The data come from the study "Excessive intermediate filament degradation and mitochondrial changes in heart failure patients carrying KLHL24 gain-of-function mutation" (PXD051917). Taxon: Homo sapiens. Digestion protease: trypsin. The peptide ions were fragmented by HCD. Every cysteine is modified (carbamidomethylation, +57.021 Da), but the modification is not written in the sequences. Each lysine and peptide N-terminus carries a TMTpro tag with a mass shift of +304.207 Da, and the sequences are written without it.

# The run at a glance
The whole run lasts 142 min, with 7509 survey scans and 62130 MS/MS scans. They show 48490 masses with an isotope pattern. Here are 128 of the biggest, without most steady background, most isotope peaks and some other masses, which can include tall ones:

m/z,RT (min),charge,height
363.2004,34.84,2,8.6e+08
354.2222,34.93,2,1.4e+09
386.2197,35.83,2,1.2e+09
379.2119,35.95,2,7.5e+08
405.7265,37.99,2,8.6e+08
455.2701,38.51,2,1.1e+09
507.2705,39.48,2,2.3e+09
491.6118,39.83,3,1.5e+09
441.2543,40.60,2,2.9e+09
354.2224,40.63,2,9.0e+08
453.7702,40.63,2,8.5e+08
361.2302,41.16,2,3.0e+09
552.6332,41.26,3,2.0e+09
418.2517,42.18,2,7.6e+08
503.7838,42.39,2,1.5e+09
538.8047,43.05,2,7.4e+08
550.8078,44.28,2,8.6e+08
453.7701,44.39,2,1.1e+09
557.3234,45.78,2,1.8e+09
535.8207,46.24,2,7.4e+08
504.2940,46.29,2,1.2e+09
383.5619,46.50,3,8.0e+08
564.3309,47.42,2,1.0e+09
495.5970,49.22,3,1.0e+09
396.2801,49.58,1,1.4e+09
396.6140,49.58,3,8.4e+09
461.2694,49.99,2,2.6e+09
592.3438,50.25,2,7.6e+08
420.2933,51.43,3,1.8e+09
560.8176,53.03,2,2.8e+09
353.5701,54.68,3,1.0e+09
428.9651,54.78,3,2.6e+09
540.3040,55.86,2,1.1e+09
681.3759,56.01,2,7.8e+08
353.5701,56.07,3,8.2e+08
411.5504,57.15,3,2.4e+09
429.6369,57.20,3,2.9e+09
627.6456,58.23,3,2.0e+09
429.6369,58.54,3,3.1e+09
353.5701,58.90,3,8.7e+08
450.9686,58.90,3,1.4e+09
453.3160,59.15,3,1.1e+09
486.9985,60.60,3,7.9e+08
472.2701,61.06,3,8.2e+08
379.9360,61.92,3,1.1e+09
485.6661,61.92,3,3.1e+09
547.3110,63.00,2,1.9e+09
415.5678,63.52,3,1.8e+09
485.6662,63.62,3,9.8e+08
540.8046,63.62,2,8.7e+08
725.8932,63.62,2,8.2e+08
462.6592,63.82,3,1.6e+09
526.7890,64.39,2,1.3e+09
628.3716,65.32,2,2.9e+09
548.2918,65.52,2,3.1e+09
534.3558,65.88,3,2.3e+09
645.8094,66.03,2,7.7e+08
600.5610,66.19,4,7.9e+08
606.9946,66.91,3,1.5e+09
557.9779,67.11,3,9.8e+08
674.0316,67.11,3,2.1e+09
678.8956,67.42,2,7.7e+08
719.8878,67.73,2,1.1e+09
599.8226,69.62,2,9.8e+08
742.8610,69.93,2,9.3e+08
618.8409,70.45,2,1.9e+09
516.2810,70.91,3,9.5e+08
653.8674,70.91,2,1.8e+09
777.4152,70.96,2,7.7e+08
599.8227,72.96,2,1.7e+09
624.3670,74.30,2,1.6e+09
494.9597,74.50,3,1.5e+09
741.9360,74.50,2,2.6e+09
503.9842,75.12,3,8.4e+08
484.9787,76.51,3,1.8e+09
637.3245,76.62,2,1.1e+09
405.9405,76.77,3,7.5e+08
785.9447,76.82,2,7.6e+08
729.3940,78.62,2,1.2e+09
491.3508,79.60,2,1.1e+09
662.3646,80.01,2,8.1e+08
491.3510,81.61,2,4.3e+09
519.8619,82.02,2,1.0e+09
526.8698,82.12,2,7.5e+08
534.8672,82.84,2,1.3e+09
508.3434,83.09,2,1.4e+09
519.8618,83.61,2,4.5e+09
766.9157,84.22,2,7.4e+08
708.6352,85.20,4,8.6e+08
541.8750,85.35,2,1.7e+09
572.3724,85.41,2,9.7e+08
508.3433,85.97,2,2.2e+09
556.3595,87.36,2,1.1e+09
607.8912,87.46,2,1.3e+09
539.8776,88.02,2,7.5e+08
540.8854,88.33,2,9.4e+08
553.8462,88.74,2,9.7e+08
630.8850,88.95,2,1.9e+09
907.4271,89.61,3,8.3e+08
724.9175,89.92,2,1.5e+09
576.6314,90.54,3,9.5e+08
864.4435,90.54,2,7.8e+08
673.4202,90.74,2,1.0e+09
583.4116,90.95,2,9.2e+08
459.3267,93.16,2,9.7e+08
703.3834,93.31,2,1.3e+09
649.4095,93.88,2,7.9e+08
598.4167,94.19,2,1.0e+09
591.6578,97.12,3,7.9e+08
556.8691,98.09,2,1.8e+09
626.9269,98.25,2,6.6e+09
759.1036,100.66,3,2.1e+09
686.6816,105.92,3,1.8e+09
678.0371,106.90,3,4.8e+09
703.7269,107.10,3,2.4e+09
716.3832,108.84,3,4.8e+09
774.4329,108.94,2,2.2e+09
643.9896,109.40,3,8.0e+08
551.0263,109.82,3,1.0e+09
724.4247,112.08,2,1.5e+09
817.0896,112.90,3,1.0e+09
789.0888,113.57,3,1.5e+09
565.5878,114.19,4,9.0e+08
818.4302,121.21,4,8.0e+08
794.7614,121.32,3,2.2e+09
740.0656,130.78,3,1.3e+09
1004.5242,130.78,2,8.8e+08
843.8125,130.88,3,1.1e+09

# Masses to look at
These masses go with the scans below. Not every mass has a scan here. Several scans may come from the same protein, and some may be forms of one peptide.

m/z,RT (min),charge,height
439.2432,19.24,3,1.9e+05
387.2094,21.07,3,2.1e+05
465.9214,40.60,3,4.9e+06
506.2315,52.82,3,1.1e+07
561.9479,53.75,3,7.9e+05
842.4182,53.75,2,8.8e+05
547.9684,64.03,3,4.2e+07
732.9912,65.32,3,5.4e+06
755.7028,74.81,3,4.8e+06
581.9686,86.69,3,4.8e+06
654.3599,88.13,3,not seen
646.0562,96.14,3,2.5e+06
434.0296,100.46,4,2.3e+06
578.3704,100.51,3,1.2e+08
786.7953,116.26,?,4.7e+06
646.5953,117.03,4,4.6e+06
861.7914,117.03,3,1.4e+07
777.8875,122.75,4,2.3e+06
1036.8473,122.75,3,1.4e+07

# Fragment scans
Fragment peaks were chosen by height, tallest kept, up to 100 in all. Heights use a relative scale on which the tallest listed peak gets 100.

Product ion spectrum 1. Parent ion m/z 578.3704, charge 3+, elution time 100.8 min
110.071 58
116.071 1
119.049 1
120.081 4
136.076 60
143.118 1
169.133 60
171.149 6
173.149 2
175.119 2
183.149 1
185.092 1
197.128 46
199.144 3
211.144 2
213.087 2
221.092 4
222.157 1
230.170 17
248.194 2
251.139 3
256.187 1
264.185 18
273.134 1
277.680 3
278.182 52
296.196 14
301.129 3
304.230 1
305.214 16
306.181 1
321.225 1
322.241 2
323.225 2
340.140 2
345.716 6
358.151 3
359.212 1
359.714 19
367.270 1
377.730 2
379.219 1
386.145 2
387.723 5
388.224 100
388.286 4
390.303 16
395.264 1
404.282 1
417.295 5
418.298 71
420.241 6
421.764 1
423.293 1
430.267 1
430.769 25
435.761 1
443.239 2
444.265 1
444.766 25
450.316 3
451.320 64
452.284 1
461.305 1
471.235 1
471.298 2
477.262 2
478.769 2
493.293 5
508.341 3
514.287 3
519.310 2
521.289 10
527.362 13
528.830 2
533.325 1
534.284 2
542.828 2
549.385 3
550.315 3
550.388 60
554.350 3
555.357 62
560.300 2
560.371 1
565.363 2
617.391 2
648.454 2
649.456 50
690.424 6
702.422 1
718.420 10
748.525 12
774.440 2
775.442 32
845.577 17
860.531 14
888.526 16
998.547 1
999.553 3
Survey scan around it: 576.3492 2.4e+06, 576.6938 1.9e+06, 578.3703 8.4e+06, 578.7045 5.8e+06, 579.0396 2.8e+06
Call: LHYGLPVVVK
Confidence: very strong, 99%
Not ruled out: n/a
From: Catenin beta-1 (CTNNB1, P35222)
Annotation: 388.224 (b4++) | 418.298 (b1) | 451.320 (y1) | 555.357 (b2) | 136.076 (imm. Y) | 169.133 (int(PV-CO)) | 550.388 (y2) | 110.071 (imm. H) | 278.182 (b2++) | 649.456 (y3) | 197.128 (int(PV)) | 775.442 (b4) | 444.766 (b5++) | 359.714 (b3++) | 845.577 (y5) | 305.214 (cleaved tag) | 888.526 (b5) | 390.303 (a1) | 860.531 (a5) | 296.196 (int(PVV)) | 527.362 (a2) | 748.525 (y4) | 718.420 (b3) | 171.149 (int(VV-CO)) | 690.424 (a3) | 493.293 (b6++) | 221.092 (int(YG)) | 508.341 (y7++) | 301.129 (int(HY)) | 358.151 (int(HYG)) | 199.144 (int(VV)) | 211.144 (int(LP)) | 542.828 (b7++) | 435.761 (b5-H2O++) | 379.219 (b4-H2O++) | 395.264 (int(PVVV)) | 471.235 (int(HYGL)) | 273.134 (int(HY-CO)) | 423.293 (y5++) | 183.149 (int(LP-CO))

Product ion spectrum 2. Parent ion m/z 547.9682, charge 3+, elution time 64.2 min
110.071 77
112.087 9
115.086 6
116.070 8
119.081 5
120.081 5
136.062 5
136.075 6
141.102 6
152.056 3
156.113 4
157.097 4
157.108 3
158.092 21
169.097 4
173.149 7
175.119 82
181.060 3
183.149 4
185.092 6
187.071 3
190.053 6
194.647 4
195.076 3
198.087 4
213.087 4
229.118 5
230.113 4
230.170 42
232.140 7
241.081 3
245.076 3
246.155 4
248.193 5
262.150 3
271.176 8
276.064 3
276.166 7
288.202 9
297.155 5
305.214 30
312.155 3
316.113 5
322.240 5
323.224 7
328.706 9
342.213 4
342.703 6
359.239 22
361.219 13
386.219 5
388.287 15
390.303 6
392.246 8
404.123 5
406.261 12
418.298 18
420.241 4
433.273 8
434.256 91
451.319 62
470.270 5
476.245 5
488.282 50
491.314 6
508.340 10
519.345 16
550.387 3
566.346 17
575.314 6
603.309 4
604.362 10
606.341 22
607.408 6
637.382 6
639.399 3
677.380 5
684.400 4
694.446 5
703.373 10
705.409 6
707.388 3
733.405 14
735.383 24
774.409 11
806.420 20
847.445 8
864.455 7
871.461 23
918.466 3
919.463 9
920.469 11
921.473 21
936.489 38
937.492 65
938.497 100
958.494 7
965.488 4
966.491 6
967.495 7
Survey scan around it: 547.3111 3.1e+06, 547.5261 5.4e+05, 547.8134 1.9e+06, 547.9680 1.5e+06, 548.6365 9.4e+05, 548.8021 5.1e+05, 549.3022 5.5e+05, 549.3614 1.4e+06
Call: ELHSPAQVDVSR
Confidence: very strong, 99%
Not ruled out: n/a
From: Protein O-mannosyl-transferase 1 (POMT1, Q9Y6A1)
Annotation: 434.256 (b1) | 175.119 (y1) | 110.071 (imm. H) | 305.214 (cleaved tag) | 871.461 (y8) | 158.092 (y1-NH3) | 519.345 (a2) | 361.219 (y3) | 406.261 (a1) | 774.409 (y7) | 703.373 (y6) | 112.087 (imm. R-NH3) | 958.494 (y9) | 342.703 (b3++) | 575.314 (y5) | 476.245 (y4) | 297.155 (int(PAQ)) | 386.219 (b4++) | 230.113 (y4-NH3++) | 684.400 (b3) | 157.108 (y1-H2O) | 262.150 (y2)
Another precursor seems to contribute: SVDEALR, charge 2, m/z 547.31; its peaks: 288.202 (y2) | 359.239 (y3) | 488.282 (y4) | 491.314 (b2) | 603.309 (y5) | 606.341 (b3) | 735.383 (b4) | 806.420 (b5)

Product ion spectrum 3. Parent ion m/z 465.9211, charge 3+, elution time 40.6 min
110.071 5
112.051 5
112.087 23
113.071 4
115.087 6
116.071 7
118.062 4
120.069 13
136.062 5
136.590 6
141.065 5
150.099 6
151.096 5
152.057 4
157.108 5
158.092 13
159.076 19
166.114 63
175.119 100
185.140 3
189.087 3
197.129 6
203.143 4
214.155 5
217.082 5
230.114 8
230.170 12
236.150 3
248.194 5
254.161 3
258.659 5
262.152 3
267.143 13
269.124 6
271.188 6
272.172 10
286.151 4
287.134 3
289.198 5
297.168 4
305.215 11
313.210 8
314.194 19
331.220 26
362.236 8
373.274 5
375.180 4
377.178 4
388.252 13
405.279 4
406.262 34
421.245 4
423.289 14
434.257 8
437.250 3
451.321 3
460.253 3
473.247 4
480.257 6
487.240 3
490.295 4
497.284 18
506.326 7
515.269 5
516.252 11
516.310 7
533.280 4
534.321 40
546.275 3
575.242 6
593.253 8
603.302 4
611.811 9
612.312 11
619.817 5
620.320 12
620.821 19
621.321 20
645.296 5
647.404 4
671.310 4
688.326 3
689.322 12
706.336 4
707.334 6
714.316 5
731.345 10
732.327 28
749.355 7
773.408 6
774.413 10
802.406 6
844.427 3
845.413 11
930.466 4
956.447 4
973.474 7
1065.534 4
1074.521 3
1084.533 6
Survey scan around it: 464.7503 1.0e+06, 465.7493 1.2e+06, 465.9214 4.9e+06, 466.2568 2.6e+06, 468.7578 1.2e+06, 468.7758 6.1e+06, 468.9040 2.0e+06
Call: TQISESDRR
Confidence: very strong, 99%
Not ruled out: n/a
From: UNC93-like protein MFSD11 (MFSD11, O43934)
Annotation: 175.119 (y1) | 166.114 (y2++) | 534.321 (b2) | 406.262 (b1) | 732.327 (y6-NH3) | 331.220 (y2) | 112.087 (imm. R-NH3) | 314.194 (y2-NH3) | 158.092 (y1-NH3) | 267.143 (y4++) | 845.413 (y7-NH3) | 305.215 (cleaved tag) | 516.252 (y4-NH3) | 731.345 (y6-H2O) | 313.210 (y2-H2O) | 516.310 (b2-H2O) | 506.326 (a2) | 973.474 (y8-NH3) | 749.355 (y6) | 515.269 (y4-H2O) | 645.296 (y5-NH3) | 157.108 (y1-H2O) | 217.082 (int(SE)) | 647.404 (b3) | 1065.534 (b7) | 375.180 (y6++) | 533.280 (y4) | 844.427 (y7-H2O) | 487.240 (y8-NH3++) | 189.087 (int(SE-CO))

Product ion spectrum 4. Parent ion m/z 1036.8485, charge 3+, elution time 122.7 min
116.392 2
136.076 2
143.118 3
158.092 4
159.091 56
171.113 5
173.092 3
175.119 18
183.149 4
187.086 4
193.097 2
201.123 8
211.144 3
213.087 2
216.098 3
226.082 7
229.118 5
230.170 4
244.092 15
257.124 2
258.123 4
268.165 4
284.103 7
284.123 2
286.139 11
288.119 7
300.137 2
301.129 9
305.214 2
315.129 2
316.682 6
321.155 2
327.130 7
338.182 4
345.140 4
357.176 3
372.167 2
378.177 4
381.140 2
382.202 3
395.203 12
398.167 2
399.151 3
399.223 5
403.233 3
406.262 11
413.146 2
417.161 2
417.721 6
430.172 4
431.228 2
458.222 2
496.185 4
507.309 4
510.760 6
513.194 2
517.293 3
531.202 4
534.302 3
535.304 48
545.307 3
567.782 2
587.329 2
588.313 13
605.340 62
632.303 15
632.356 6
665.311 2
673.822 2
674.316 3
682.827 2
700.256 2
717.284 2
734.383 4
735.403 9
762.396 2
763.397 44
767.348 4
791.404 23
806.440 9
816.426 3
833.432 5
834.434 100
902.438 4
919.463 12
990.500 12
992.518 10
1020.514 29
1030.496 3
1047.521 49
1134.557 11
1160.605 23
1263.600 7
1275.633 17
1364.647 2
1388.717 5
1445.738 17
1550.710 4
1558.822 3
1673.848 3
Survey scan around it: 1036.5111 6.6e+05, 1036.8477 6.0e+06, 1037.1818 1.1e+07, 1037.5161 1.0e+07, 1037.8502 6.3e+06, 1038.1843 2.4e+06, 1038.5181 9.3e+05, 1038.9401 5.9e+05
Call: TEPMAWNETADLGLDIGAQGEPLGYR
Confidence: very strong, 99%
Not ruled out: n/a
From: Catenin beta-1 (CTNNB1, P35222)
Annotation: 834.434 (b5) | 605.340 (y5) | 159.091 (imm. W) | 1047.521 (y10) | 535.304 (b2) | 763.397 (b4) | 1020.514 (b6) | 791.404 (y7) | 1160.605 (y11) | 175.119 (y1) | 1275.633 (y12) | 1445.738 (y14) | 244.092 (int(NE)) | 588.313 (y5-NH3) | 990.500 (y9) | 919.463 (y8) | 395.203 (y3) | 286.139 (int(DLG)) | 1134.557 (b7) | 406.262 (b1) | 992.518 (a6) | 806.440 (a5) | 735.403 (a4) | 301.129 (int(WN)) | 201.123 (int(DL-CO)) | 327.130 (int(NET-H2O)) | 1263.600 (b8) | 288.119 (int(TAD)) | 226.082 (int(NE-H2O)) | 632.356 (b3) | 399.223 (int(DLGL)) | 229.118 (int(DL)) | 1388.717 (y13) | 171.113 (int(LG)) | 734.383 (y6) | 258.123 (int(AW)) | 378.177 (y3-NH3) | 183.149 (int(PL-CO)) | 430.172 (int(WNE)) | 1550.710 (b11) | 507.309 (a2) | 345.140 (int(NET)) | 338.182 (y2) | 902.438 (y8-NH3) | 158.092 (y1-NH3) | 268.165 (int(PLG)) | 1558.822 (y15) | 143.118 (int(LG-CO)) | 211.144 (int(PL)) | 517.293 (b2-H2O) | 357.176 (int(ADLG)) | 216.098 (int(NE-CO)) | 173.092 (int(TA)) | 1673.848 (y16) | 816.426 (b5-H2O) | 1030.496 (y10-NH3) | 315.129 (int(QGE)) | 284.123 (int(GEP)) | 372.167 (int(AWN)) | 1364.647 (b9) | 431.228 (int(PLGY)) | 136.076 (imm. Y) | 300.137 (int(PMA)) | 417.161 (int(ETAD)) | 257.124 (int(GAQ)) | 305.214 (cleaved tag) | 321.155 (y2-NH3)

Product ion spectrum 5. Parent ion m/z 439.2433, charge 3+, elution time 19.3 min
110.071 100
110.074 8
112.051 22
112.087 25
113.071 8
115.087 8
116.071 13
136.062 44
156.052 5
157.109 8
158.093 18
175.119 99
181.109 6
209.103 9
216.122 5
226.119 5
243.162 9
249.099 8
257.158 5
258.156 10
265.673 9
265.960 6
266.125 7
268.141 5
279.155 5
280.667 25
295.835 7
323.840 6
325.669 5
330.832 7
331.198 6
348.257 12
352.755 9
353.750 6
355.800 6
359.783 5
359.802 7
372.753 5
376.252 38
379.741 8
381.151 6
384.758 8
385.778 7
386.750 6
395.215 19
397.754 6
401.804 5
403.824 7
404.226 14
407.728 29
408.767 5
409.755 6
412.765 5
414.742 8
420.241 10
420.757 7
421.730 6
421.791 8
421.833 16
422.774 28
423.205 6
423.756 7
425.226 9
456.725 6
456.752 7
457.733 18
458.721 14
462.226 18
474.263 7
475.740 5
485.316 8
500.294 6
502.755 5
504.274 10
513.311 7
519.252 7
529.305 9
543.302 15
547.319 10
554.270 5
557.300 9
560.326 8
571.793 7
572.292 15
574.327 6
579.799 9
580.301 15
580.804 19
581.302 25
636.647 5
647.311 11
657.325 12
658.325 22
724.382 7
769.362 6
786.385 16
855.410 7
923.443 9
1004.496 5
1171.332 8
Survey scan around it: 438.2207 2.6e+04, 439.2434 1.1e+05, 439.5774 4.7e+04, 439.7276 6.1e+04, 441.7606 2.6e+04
Call: AHQDTQRR
Confidence: strong, 85%
Not ruled out: n/a
From: Catenin beta-1 (CTNNB1, P35222)
Annotation: 110.071 (imm. H) | 175.119 (y1) | 376.252 (b1) | 112.087 (imm. R-NH3) | 280.667 (y4++) | 658.325 (y5-NH3) | 462.226 (y7-NH3++) | 158.093 (y1-NH3) | 786.385 (y6-NH3) | 543.302 (y4-NH3) | 348.257 (a1) | 923.443 (y7-NH3) | 560.326 (y4) | 485.316 (a2) | 157.109 (y1-H2O) | 513.311 (b2) | 381.151 (int(HQD)) | 257.158 (b2++)

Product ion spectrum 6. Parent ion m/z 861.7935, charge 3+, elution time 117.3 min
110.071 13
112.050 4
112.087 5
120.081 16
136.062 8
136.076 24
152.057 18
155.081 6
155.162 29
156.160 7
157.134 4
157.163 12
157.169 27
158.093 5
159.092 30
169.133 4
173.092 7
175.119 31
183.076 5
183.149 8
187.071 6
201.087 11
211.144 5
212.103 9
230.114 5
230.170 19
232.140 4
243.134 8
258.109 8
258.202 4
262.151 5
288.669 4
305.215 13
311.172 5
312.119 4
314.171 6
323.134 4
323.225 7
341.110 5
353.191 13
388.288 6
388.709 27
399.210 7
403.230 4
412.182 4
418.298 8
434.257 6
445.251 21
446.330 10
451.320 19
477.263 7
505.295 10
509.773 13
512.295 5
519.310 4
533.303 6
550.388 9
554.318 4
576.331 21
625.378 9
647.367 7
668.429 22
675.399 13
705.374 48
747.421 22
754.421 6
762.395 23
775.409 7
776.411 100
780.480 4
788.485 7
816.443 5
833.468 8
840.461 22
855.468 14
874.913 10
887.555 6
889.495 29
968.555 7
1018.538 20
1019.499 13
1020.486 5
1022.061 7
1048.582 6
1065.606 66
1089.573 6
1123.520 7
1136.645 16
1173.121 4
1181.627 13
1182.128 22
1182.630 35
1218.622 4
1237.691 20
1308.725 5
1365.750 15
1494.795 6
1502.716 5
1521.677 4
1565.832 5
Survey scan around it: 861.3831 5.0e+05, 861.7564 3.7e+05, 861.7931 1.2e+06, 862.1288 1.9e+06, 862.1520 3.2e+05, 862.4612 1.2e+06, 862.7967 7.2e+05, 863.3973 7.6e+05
Call: EAAEAIEAEGATAPLTELLHSR
Confidence: very strong, 99%
Not ruled out: n/a
From: Catenin beta-1 (CTNNB1, P35222)
Annotation: 776.411 (b5) | 1065.606 (y9) | 705.374 (b4) | 175.119 (y1) | 889.495 (b6) | 576.331 (b3) | 1018.538 (b7) | 1237.691 (y11) | 1136.645 (y10) | 1365.750 (y13) | 855.468 (y7) | 305.215 (cleaved tag) | 110.071 (imm. H) | 505.295 (b2) | 625.378 (y5) | 212.103 (int(GAT-H2O)) | 258.109 (int(AEG)) | 968.555 (y8) | 399.210 (y3) | 1494.795 (y14) | 434.257 (b1) | 1089.573 (b8) | 533.303 (y9++) | 314.171 (int(EAI)) | 1048.582 (y9-NH3) | 754.421 (y6) | 512.295 (y4) | 1308.725 (y12) | 112.087 (imm. R-NH3) | 262.151 (y2) | 230.114 (int(GAT)) | 1565.832 (y15) | 158.093 (y1-NH3) | 554.318 (int(PLTEL)) | 1218.622 (b9)
Another precursor seems to contribute: LNDDWAYGNDLDARPWDFQAEECALR, charge 4, m/z 861.90; its peaks: 647.367 (b3) | 762.395 (b4) | 1123.520 (y9) | 1521.677 (y12)

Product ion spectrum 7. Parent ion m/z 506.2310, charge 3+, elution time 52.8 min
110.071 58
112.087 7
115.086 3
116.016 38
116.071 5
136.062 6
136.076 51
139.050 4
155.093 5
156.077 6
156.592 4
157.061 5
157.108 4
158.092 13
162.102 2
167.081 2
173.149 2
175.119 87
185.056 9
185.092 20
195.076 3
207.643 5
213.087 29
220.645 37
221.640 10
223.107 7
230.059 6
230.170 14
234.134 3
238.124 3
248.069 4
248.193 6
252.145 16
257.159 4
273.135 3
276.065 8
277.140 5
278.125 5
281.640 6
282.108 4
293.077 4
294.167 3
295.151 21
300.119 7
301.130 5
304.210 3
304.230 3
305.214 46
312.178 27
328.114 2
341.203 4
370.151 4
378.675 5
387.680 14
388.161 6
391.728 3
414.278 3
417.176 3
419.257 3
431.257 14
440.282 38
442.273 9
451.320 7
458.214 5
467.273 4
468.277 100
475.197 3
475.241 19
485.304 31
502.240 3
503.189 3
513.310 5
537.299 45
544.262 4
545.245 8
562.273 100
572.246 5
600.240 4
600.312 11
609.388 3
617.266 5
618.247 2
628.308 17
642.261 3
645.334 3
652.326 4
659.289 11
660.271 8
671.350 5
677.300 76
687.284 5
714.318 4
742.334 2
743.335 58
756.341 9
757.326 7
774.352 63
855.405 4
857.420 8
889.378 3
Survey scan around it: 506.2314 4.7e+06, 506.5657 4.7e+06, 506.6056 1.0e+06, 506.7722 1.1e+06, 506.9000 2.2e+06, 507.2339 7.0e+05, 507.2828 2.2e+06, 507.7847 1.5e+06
Call: YCDPDSYHR
Confidence: very strong, 99%
Not ruled out: n/a
From: Splicing factor U2AF 65 kDa subunit (U2AF2, P26368)
Annotation: 562.273 (y4) | 468.277 (b1) | 175.119 (y1) | 677.300 (y5) | 774.352 (y6) | 743.335 (b3) | 110.071 (imm. H) | 136.076 (imm. Y) | 305.214 (cleaved tag) | 440.282 (a1) | 213.087 (int(DP)) | 312.178 (y2) | 295.151 (y2-NH3) | 185.092 (int(DP-CO)) | 475.241 (y3) | 628.308 (b2) | 387.680 (y6++) | 158.092 (y1-NH3) | 659.289 (y5-H2O) | 600.312 (a2) | 756.341 (y6-H2O) | 276.065 (int(CD)) | 660.271 (y5-NH3) | 545.245 (y4-NH3) | 300.119 (int(PDS)) | 757.326 (y6-NH3) | 112.087 (imm. R-NH3) | 388.161 (int(SYH)) | 281.640 (y4++) | 301.130 (int(YH)) | 378.675 (y6-H2O++) | 458.214 (y3-NH3) | 370.151 (int(SYH-H2O)) | 600.240 (int(PDSYH)) | 156.592 (y2++) | 282.108 (int(PDS-H2O)) | 157.108 (y1-H2O) | 248.069 (int(CD-CO)) | 544.262 (y4-H2O) | 889.378 (y7) | 503.189 (int(DSYH)) | 238.124 (y3++) | 294.167 (y2-H2O) | 273.135 (int(YH-CO)) | 328.114 (int(DPD))

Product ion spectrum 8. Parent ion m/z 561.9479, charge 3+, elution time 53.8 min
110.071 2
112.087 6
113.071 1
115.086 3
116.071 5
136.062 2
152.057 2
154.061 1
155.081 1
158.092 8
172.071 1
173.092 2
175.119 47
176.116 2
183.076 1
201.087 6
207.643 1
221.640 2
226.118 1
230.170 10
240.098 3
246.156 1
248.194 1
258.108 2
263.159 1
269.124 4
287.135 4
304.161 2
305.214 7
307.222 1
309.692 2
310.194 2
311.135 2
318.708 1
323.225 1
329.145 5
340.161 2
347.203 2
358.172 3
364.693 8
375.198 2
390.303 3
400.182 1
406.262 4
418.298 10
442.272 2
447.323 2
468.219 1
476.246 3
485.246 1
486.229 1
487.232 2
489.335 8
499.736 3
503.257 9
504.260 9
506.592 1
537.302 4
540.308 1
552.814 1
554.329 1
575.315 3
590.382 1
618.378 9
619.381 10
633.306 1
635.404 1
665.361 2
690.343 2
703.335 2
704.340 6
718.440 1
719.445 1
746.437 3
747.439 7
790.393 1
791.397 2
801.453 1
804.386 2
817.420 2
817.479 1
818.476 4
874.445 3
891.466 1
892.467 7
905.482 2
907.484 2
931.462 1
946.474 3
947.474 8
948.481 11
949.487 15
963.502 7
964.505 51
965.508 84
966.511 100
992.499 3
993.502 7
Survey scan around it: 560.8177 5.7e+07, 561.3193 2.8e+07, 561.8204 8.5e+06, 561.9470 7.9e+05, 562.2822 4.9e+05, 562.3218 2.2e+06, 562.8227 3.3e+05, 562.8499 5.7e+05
Call: TMQNTNDVETAR
Confidence: strong, 90%
Not ruled out: n/a
From: Catenin beta-1 (CTNNB1, P35222)
Annotation: 175.119 (y1) | 158.092 (y1-NH3) | 305.214 (cleaved tag) | 112.087 (imm. R-NH3) | 406.262 (b1) | 537.302 (b2) | 476.246 (y4) | 575.315 (y5) | 665.361 (b3) | 804.386 (y7) | 347.203 (y3) | 690.343 (y6) | 246.156 (y2)
Another precursor seems to contribute: LAEQAER, charge 2, m/z 560.82; its peaks: 304.161 (y2) | 375.198 (y3) | 489.335 (b2) | 503.257 (y4) | 618.378 (b3) | 703.335 (y6) | 746.437 (b4) | 817.479 (b5)

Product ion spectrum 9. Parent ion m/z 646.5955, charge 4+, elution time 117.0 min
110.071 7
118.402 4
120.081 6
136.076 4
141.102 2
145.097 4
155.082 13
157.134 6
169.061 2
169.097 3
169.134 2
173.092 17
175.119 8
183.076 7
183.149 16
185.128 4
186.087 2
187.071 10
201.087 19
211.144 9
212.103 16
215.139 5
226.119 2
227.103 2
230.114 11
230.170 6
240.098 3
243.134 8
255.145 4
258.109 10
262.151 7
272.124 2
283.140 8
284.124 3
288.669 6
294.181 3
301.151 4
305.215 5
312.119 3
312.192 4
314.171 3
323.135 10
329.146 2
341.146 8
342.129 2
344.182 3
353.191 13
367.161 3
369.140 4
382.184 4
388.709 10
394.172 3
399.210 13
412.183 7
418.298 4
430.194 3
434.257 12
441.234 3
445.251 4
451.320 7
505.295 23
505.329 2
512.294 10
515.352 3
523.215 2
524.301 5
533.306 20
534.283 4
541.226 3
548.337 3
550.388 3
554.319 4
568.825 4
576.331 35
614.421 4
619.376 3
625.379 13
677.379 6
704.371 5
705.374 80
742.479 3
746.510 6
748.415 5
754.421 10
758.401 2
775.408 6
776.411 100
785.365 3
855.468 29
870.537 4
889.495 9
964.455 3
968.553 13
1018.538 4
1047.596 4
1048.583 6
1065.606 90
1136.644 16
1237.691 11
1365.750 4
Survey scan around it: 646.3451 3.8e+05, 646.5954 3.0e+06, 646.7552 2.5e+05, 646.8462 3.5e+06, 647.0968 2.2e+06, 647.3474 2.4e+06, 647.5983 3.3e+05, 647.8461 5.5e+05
Same neutral mass as scan 6, in a different charge state and at about the same time. Shared peaks include that scan's y6, y7, y8, y9, y9++, y10, y11 and y13.
Call: EAAEAIEAEGATAPLTELLHSR
Confidence: very strong, 99%
Not ruled out: n/a
From: Catenin beta-1 (CTNNB1, P35222)
Annotation: 776.411 (b5) | 1065.606 (y9) | 705.374 (b4) | 576.331 (b3) | 855.468 (y7) | 505.295 (b2) | 533.306 (y9++) | 201.087 (int(AE)) | 173.092 (int(AT)) | 212.103 (int(GAT-H2O)) | 1136.644 (y10) | 183.149 (int(PL-CO)) | 155.082 (int(AT-H2O)) | 968.553 (y8) | 399.210 (y3) | 625.379 (y5) | 434.257 (b1) | 1237.691 (y11) | 230.114 (int(GAT)) | 512.294 (y4) | 258.109 (int(AEG)) | 754.421 (y6) | 187.071 (int(EG)) | 889.495 (b6) | 211.144 (int(PL)) | 175.119 (y1) | 243.134 (int(IE)) | 262.151 (y2) | 183.076 (int(AE-H2O)) | 110.071 (imm. H) | 157.134 (int(AI-CO)) | 677.379 (a4) | 1048.583 (y9-NH3) | 524.301 (y9-H2O++) | 215.139 (int(LT)) | 305.215 (cleaved tag) | 748.415 (a5) | 185.128 (int(AI)) | 145.097 (int(AT-CO)) | 568.825 (y10++) | 382.184 (y3-NH3) | 301.151 (int(GATA)) | 1365.750 (y13) | 1047.596 (y9-H2O) | 554.319 (int(PLTEL)) | 312.192 (int(PLT)) | 1018.538 (b7) | 441.234 (int(PLTE)) | 548.337 (a3) | 240.098 (int(AEG-H2O)) | 294.181 (int(PLT-H2O)) | 344.182 (int(LTE)) | 169.097 (int(AP)) | 314.171 (int(EAI)) | 758.401 (b5-H2O) | 169.061 (int(EG-H2O)) | 141.102 (int(AP-CO)) | 272.124 (int(AAE)) | 329.146 (int(AEGA))

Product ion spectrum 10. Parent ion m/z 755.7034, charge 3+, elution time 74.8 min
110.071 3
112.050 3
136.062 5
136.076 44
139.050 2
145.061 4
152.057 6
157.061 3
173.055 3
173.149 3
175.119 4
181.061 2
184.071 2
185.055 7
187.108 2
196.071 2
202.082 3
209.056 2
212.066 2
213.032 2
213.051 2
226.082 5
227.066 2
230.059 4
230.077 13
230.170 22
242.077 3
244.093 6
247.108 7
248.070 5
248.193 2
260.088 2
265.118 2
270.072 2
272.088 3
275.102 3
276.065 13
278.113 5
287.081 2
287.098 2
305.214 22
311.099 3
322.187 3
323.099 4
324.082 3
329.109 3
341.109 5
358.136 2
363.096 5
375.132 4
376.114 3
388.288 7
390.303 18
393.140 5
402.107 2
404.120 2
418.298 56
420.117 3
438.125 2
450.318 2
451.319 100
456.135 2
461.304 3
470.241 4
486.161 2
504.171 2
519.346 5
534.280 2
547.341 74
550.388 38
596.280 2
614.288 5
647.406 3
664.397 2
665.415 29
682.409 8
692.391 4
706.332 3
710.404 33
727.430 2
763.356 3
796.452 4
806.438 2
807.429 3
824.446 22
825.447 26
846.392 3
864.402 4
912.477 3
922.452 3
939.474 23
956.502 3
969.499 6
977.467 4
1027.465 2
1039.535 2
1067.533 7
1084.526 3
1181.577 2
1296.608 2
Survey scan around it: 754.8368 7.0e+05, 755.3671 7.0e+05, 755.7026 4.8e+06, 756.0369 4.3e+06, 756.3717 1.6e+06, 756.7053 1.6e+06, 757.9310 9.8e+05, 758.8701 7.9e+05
Call: IEYNDQNDGSCDVK
Confidence: very strong, 99%
Not ruled out: n/a
From: Filamin-B (FLNB, O75369)
Annotation: 451.319 (y1) | 547.341 (b2) | 418.298 (b1) | 136.076 (imm. Y) | 550.388 (y2) | 710.404 (b3) | 665.415 (y3) | 825.447 (y4) | 939.474 (b5) | 305.214 (cleaved tag) | 824.446 (b4) | 390.303 (a1) | 230.077 (int(ND)) | 276.065 (int(CD)) | 682.409 (a3) | 1067.533 (b6) | 244.093 (int(DQ)) | 969.499 (y6) | 393.140 (int(YND)) | 363.096 (int(SCD)) | 519.346 (a2) | 248.070 (int(SC)) | 278.113 (int(YN)) | 230.059 (int(SC-H2O)) | 375.132 (int(CDV)) | 145.061 (int(GS)) | 692.391 (b3-H2O) | 796.452 (a4) | 912.477 (y5) | 242.077 (int(DGS-H2O)) | 647.406 (y3-H2O) | 173.055 (int(DG)) | 202.082 (int(ND-CO)) | 922.452 (b5-NH3) | 420.117 (int(DGSC)) | 1084.526 (y7) | 358.136 (int(NDQ)) | 1181.577 (b7) | 1296.608 (b8) | 1039.535 (a6) | 806.438 (b4-H2O) | 260.088 (int(DGS)) | 287.098 (int(NDG))

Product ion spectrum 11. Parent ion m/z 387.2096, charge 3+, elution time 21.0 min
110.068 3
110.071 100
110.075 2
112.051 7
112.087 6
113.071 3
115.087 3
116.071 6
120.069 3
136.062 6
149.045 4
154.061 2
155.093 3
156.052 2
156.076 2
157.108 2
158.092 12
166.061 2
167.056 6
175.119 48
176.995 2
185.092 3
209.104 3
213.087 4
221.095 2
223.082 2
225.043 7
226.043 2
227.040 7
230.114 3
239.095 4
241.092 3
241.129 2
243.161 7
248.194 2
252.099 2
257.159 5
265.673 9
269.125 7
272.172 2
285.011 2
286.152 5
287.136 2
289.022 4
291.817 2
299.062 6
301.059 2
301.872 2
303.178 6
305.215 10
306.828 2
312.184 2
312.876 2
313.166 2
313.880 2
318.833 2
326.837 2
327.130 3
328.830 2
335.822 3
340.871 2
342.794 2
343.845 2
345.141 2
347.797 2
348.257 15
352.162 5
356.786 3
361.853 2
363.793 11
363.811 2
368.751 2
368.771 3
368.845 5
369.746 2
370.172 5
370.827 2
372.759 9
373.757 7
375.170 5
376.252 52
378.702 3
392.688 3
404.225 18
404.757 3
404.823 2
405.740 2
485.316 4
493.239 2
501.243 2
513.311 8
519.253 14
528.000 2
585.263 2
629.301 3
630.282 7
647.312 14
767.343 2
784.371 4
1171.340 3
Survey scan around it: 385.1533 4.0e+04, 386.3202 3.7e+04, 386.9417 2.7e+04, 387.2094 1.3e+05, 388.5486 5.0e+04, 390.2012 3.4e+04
Relative to scan 5, the neutral mass is about 156.10 Da lighter. Shared peaks include that scan's b1, b2, b2++ and y1. Moved by the same mass: that scan's y4 to 404.225 (y3 here).
Call: AHQDTQR
Confidence: very strong, 99%
Not ruled out: n/a
From: Catenin beta-1 (CTNNB1, P35222)
Annotation: 110.071 (imm. H) | 376.252 (b1) | 175.119 (y1) | 404.225 (y3) | 348.257 (a1) | 519.253 (y4) | 647.312 (y5) | 158.092 (y1-NH3) | 305.215 (cleaved tag) | 513.311 (b2) | 630.282 (y5-NH3) | 112.087 (imm. R-NH3) | 303.178 (y2) | 286.152 (y2-NH3) | 257.159 (b2++) | 784.371 (y6) | 485.316 (a2) | 378.702 (b4++) | 392.688 (y6++) | 327.130 (int(QDT-H2O)) | 230.114 (int(TQ)) | 629.301 (y5-H2O) | 501.243 (y4-H2O) | 345.141 (int(QDT)) | 767.343 (y6-NH3) | 312.184 (b3-H2O++) | 157.108 (y1-H2O)

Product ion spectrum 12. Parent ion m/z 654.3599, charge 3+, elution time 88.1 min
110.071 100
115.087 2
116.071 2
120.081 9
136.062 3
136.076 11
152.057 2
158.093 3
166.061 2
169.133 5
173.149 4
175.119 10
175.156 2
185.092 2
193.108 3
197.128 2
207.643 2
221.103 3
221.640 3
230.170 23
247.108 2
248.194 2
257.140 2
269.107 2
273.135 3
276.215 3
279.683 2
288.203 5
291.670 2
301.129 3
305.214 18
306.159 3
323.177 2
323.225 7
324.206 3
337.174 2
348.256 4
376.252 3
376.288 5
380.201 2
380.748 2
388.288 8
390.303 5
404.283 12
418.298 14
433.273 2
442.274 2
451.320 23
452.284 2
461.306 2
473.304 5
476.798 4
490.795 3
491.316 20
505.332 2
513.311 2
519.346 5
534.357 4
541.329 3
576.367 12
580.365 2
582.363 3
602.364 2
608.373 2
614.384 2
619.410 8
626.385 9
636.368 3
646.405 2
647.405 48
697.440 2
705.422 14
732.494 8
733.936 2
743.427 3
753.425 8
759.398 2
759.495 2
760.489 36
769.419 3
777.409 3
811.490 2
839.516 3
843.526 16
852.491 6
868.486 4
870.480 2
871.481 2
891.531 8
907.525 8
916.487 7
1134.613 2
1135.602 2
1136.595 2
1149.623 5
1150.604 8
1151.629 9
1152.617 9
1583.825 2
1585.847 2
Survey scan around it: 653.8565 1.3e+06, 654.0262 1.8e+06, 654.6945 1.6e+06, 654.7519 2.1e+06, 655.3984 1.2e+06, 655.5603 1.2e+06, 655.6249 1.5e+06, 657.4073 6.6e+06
Call: no peptide assigned

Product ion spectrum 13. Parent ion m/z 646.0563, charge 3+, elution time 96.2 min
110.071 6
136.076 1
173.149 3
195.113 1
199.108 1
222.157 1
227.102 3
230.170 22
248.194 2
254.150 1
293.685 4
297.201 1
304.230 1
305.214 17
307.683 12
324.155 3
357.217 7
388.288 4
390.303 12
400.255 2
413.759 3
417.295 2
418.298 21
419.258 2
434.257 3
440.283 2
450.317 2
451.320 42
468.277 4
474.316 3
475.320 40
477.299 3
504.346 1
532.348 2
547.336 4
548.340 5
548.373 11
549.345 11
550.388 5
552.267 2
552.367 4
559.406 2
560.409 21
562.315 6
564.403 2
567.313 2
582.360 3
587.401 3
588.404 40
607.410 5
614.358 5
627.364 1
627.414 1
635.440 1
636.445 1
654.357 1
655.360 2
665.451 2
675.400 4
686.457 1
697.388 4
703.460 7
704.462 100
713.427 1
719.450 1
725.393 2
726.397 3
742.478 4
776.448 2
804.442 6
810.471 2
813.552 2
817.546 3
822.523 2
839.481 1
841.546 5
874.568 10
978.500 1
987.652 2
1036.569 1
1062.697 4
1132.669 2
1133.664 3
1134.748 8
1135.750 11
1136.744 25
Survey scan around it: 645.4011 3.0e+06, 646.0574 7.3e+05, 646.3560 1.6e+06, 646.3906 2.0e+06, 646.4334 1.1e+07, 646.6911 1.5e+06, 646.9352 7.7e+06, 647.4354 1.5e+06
Call: ATHVIMNSLITK
Confidence: strong, 90%
Not ruled out: n/a
From: Putative monooxygenase p33MONOX (KIAA1191, Q96A73)
Annotation: 451.320 (y1) | 305.214 (cleaved tag) | 307.683 (b3++) | 357.217 (b4++) | 110.071 (imm. H) | 614.358 (b3) | 552.367 (y2) | 477.299 (b2) | 413.759 (b5++) | 665.451 (y3) | 713.427 (b4)
Another precursor seems to contribute: IGIPGVK, charge 2, m/z 646.43; its peaks: 475.320 (b2) | 550.388 (y2) | 588.404 (b3) | 607.410 (y3) | 704.462 (y4) | 742.478 (b5) | 817.546 (y5) | 841.546 (b6) | 874.568 (y6)

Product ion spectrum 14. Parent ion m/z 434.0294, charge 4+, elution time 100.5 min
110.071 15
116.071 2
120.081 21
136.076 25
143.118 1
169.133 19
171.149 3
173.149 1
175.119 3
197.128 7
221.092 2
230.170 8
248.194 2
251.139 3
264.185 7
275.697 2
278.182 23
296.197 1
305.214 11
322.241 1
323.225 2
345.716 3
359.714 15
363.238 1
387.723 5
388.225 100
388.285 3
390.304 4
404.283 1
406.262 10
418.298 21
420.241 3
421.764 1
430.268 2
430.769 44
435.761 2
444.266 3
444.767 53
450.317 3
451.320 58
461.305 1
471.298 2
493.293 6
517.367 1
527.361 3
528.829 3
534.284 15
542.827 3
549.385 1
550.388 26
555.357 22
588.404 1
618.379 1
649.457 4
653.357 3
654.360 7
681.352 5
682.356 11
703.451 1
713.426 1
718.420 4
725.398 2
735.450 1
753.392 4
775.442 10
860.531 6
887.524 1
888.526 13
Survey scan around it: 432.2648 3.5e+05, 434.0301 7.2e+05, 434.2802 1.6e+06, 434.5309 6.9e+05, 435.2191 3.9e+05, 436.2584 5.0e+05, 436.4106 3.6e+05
The same neutral mass as scan 1, at another charge and at about the same time. The peaks in common include scan 1's b4++, b5, b5++, b6++, b7++, y1, y2 and y3.
Call: LHYGLPVVVK
Confidence: very strong, 99%
Not ruled out: n/a
From: Catenin beta-1 (CTNNB1, P35222)
Annotation: 388.225 (b4++) | 451.320 (y1) | 444.767 (b5++) | 550.388 (y2) | 136.076 (imm. Y) | 278.182 (b2++) | 555.357 (b2) | 418.298 (b1) | 169.133 (int(PV-CO)) | 359.714 (b3++) | 110.071 (imm. H) | 888.526 (b5) | 305.214 (cleaved tag) | 775.442 (b4) | 197.128 (int(PV)) | 860.531 (a5) | 493.293 (b6++) | 390.304 (a1) | 649.457 (y3) | 718.420 (b3) | 527.361 (a2) | 542.827 (b7++) | 275.697 (y2++) | 435.761 (b5-H2O++) | 221.092 (int(YG)) | 296.197 (int(PVV))

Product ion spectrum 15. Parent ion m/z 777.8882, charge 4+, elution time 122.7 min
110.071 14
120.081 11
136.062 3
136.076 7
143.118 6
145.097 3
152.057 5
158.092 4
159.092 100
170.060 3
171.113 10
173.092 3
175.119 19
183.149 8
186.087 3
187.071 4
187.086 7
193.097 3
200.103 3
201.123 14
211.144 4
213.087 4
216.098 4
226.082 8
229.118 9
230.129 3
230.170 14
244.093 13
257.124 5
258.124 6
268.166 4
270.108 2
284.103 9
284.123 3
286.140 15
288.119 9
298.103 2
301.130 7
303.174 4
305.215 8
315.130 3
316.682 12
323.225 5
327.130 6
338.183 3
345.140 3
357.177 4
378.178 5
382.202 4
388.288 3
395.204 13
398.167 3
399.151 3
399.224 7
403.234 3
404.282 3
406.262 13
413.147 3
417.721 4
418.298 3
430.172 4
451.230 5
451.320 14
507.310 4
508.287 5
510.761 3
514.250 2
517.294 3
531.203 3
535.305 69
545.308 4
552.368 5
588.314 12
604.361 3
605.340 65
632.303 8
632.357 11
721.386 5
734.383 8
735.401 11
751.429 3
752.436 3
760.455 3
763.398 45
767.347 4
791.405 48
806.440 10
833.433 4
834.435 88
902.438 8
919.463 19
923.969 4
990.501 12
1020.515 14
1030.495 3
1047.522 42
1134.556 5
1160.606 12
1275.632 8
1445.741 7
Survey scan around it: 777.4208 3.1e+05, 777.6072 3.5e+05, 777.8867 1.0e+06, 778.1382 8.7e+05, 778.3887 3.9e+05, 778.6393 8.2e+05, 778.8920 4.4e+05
The same neutral mass as scan 4, in a different charge state and at about the same time. Recurring here: that scan's y6, y7, y8, y9, y10, y11, y12 and y14.
Call: TEPMAWNETADLGLDIGAQGEPLGYR
Confidence: very strong, 99%
Not ruled out: n/a
From: Catenin beta-1 (CTNNB1, P35222)
Annotation: 159.092 (imm. W) | 834.435 (b5) | 535.305 (b2) | 605.340 (y5) | 791.405 (y7) | 763.398 (b4) | 1047.522 (y10) | 919.463 (y8) | 175.119 (y1) | 286.140 (int(DLG)) | 1020.515 (b6) | 201.123 (int(DL-CO)) | 395.204 (y3) | 406.262 (b1) | 244.093 (int(NE)) | 990.501 (y9) | 1160.606 (y11) | 588.314 (y5-NH3) | 632.357 (b3) | 735.401 (a4) | 806.440 (a5) | 171.113 (int(LG)) | 229.118 (int(DL)) | 288.119 (int(TAD)) | 734.383 (y6) | 305.215 (cleaved tag) | 902.438 (y8-NH3) | 226.082 (int(NE-H2O)) | 183.149 (int(PL-CO)) | 1275.632 (y12) | 301.130 (int(WN)) | 399.224 (int(DLGL)) | 136.076 (imm. Y) | 1445.741 (y14) | 143.118 (int(LG-CO)) | 258.124 (int(AW)) | 327.130 (int(NET-H2O)) | 1134.556 (b7) | 451.230 (y8-H2O++) | 378.178 (y3-NH3) | 257.124 (int(GAQ)) | 508.287 (y4) | 303.174 (y5++) | 158.092 (y1-NH3) | 357.177 (int(ADLG)) | 187.071 (int(AD)) | 268.166 (int(PLG)) | 216.098 (int(NE-CO)) | 211.144 (int(PL)) | 507.310 (a2) | 430.172 (int(WNE)) | 173.092 (int(TA)) | 1030.495 (y10-NH3) | 230.129 (int(AW-CO)) | 517.294 (b2-H2O) | 338.183 (y2) | 315.130 (int(QGE)) | 200.103 (int(AQ)) | 186.087 (int(QG)) | 284.123 (int(GEP)) | 145.097 (int(TA-CO)) | 604.361 (a3) | 345.140 (int(NET)) | 270.108 (int(TAD-H2O))

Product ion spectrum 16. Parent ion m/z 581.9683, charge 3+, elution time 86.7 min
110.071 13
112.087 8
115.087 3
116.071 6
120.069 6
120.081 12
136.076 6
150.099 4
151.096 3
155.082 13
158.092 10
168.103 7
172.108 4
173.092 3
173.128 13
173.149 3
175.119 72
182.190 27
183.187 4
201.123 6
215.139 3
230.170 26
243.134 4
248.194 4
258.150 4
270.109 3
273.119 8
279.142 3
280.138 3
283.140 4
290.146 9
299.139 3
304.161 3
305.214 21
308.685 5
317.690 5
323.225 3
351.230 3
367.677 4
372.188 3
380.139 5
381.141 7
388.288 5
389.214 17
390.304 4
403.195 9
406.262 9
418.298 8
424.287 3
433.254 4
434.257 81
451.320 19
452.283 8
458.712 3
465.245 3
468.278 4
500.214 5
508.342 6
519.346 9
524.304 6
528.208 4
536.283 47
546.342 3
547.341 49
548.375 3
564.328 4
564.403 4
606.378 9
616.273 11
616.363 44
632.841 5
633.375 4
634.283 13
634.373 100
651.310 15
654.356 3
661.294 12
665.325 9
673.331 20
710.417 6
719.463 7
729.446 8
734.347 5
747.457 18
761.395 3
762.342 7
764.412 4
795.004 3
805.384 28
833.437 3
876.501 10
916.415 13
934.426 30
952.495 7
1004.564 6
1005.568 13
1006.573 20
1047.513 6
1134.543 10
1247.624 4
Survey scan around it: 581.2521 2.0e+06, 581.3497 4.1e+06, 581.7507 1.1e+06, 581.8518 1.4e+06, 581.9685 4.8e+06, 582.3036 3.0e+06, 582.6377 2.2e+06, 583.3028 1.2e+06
Call: no confident match

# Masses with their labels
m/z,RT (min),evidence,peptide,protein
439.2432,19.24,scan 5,AHQDTQRR,CTNNB1
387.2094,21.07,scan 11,AHQDTQR,CTNNB1
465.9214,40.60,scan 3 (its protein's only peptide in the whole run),TQISESDRR,MFSD11 (rests on one peptide)
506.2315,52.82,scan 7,YCDPDSYHR,U2AF2
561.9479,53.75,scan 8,TMQNTNDVETAR,CTNNB1
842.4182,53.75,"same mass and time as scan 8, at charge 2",TMQNTNDVETAR,CTNNB1
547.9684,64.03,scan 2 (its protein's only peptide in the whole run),ELHSPAQVDVSR,POMT1 (rests on one peptide)
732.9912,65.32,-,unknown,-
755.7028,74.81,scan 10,IEYNDQNDGSCDVK,FLNB
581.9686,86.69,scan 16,unknown,-
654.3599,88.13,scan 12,unknown,-
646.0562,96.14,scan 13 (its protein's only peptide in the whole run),ATHVIMNSLITK,KIAA1191 (rests on one peptide)
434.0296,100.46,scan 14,LHYGLPVVVK,CTNNB1
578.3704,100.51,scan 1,LHYGLPVVVK,CTNNB1
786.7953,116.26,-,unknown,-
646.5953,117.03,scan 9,EAAEAIEAEGATAPLTELLHSR,CTNNB1
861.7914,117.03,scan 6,EAAEAIEAEGATAPLTELLHSR,CTNNB1
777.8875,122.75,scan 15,TEPMAWNETADLGLDIGAQGEPLGYR,CTNNB1
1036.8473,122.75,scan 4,TEPMAWNETADLGLDIGAQGEPLGYR,CTNNB1

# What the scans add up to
- Scans 1, 4, 5, 6, 8, 9, 11, 14 and 15: 6 peptides of Catenin beta-1 (CTNNB1, P35222). These scans cover residues 201-212, 487-496, 543-550, 626-647 and 685-710 of its 781 residues.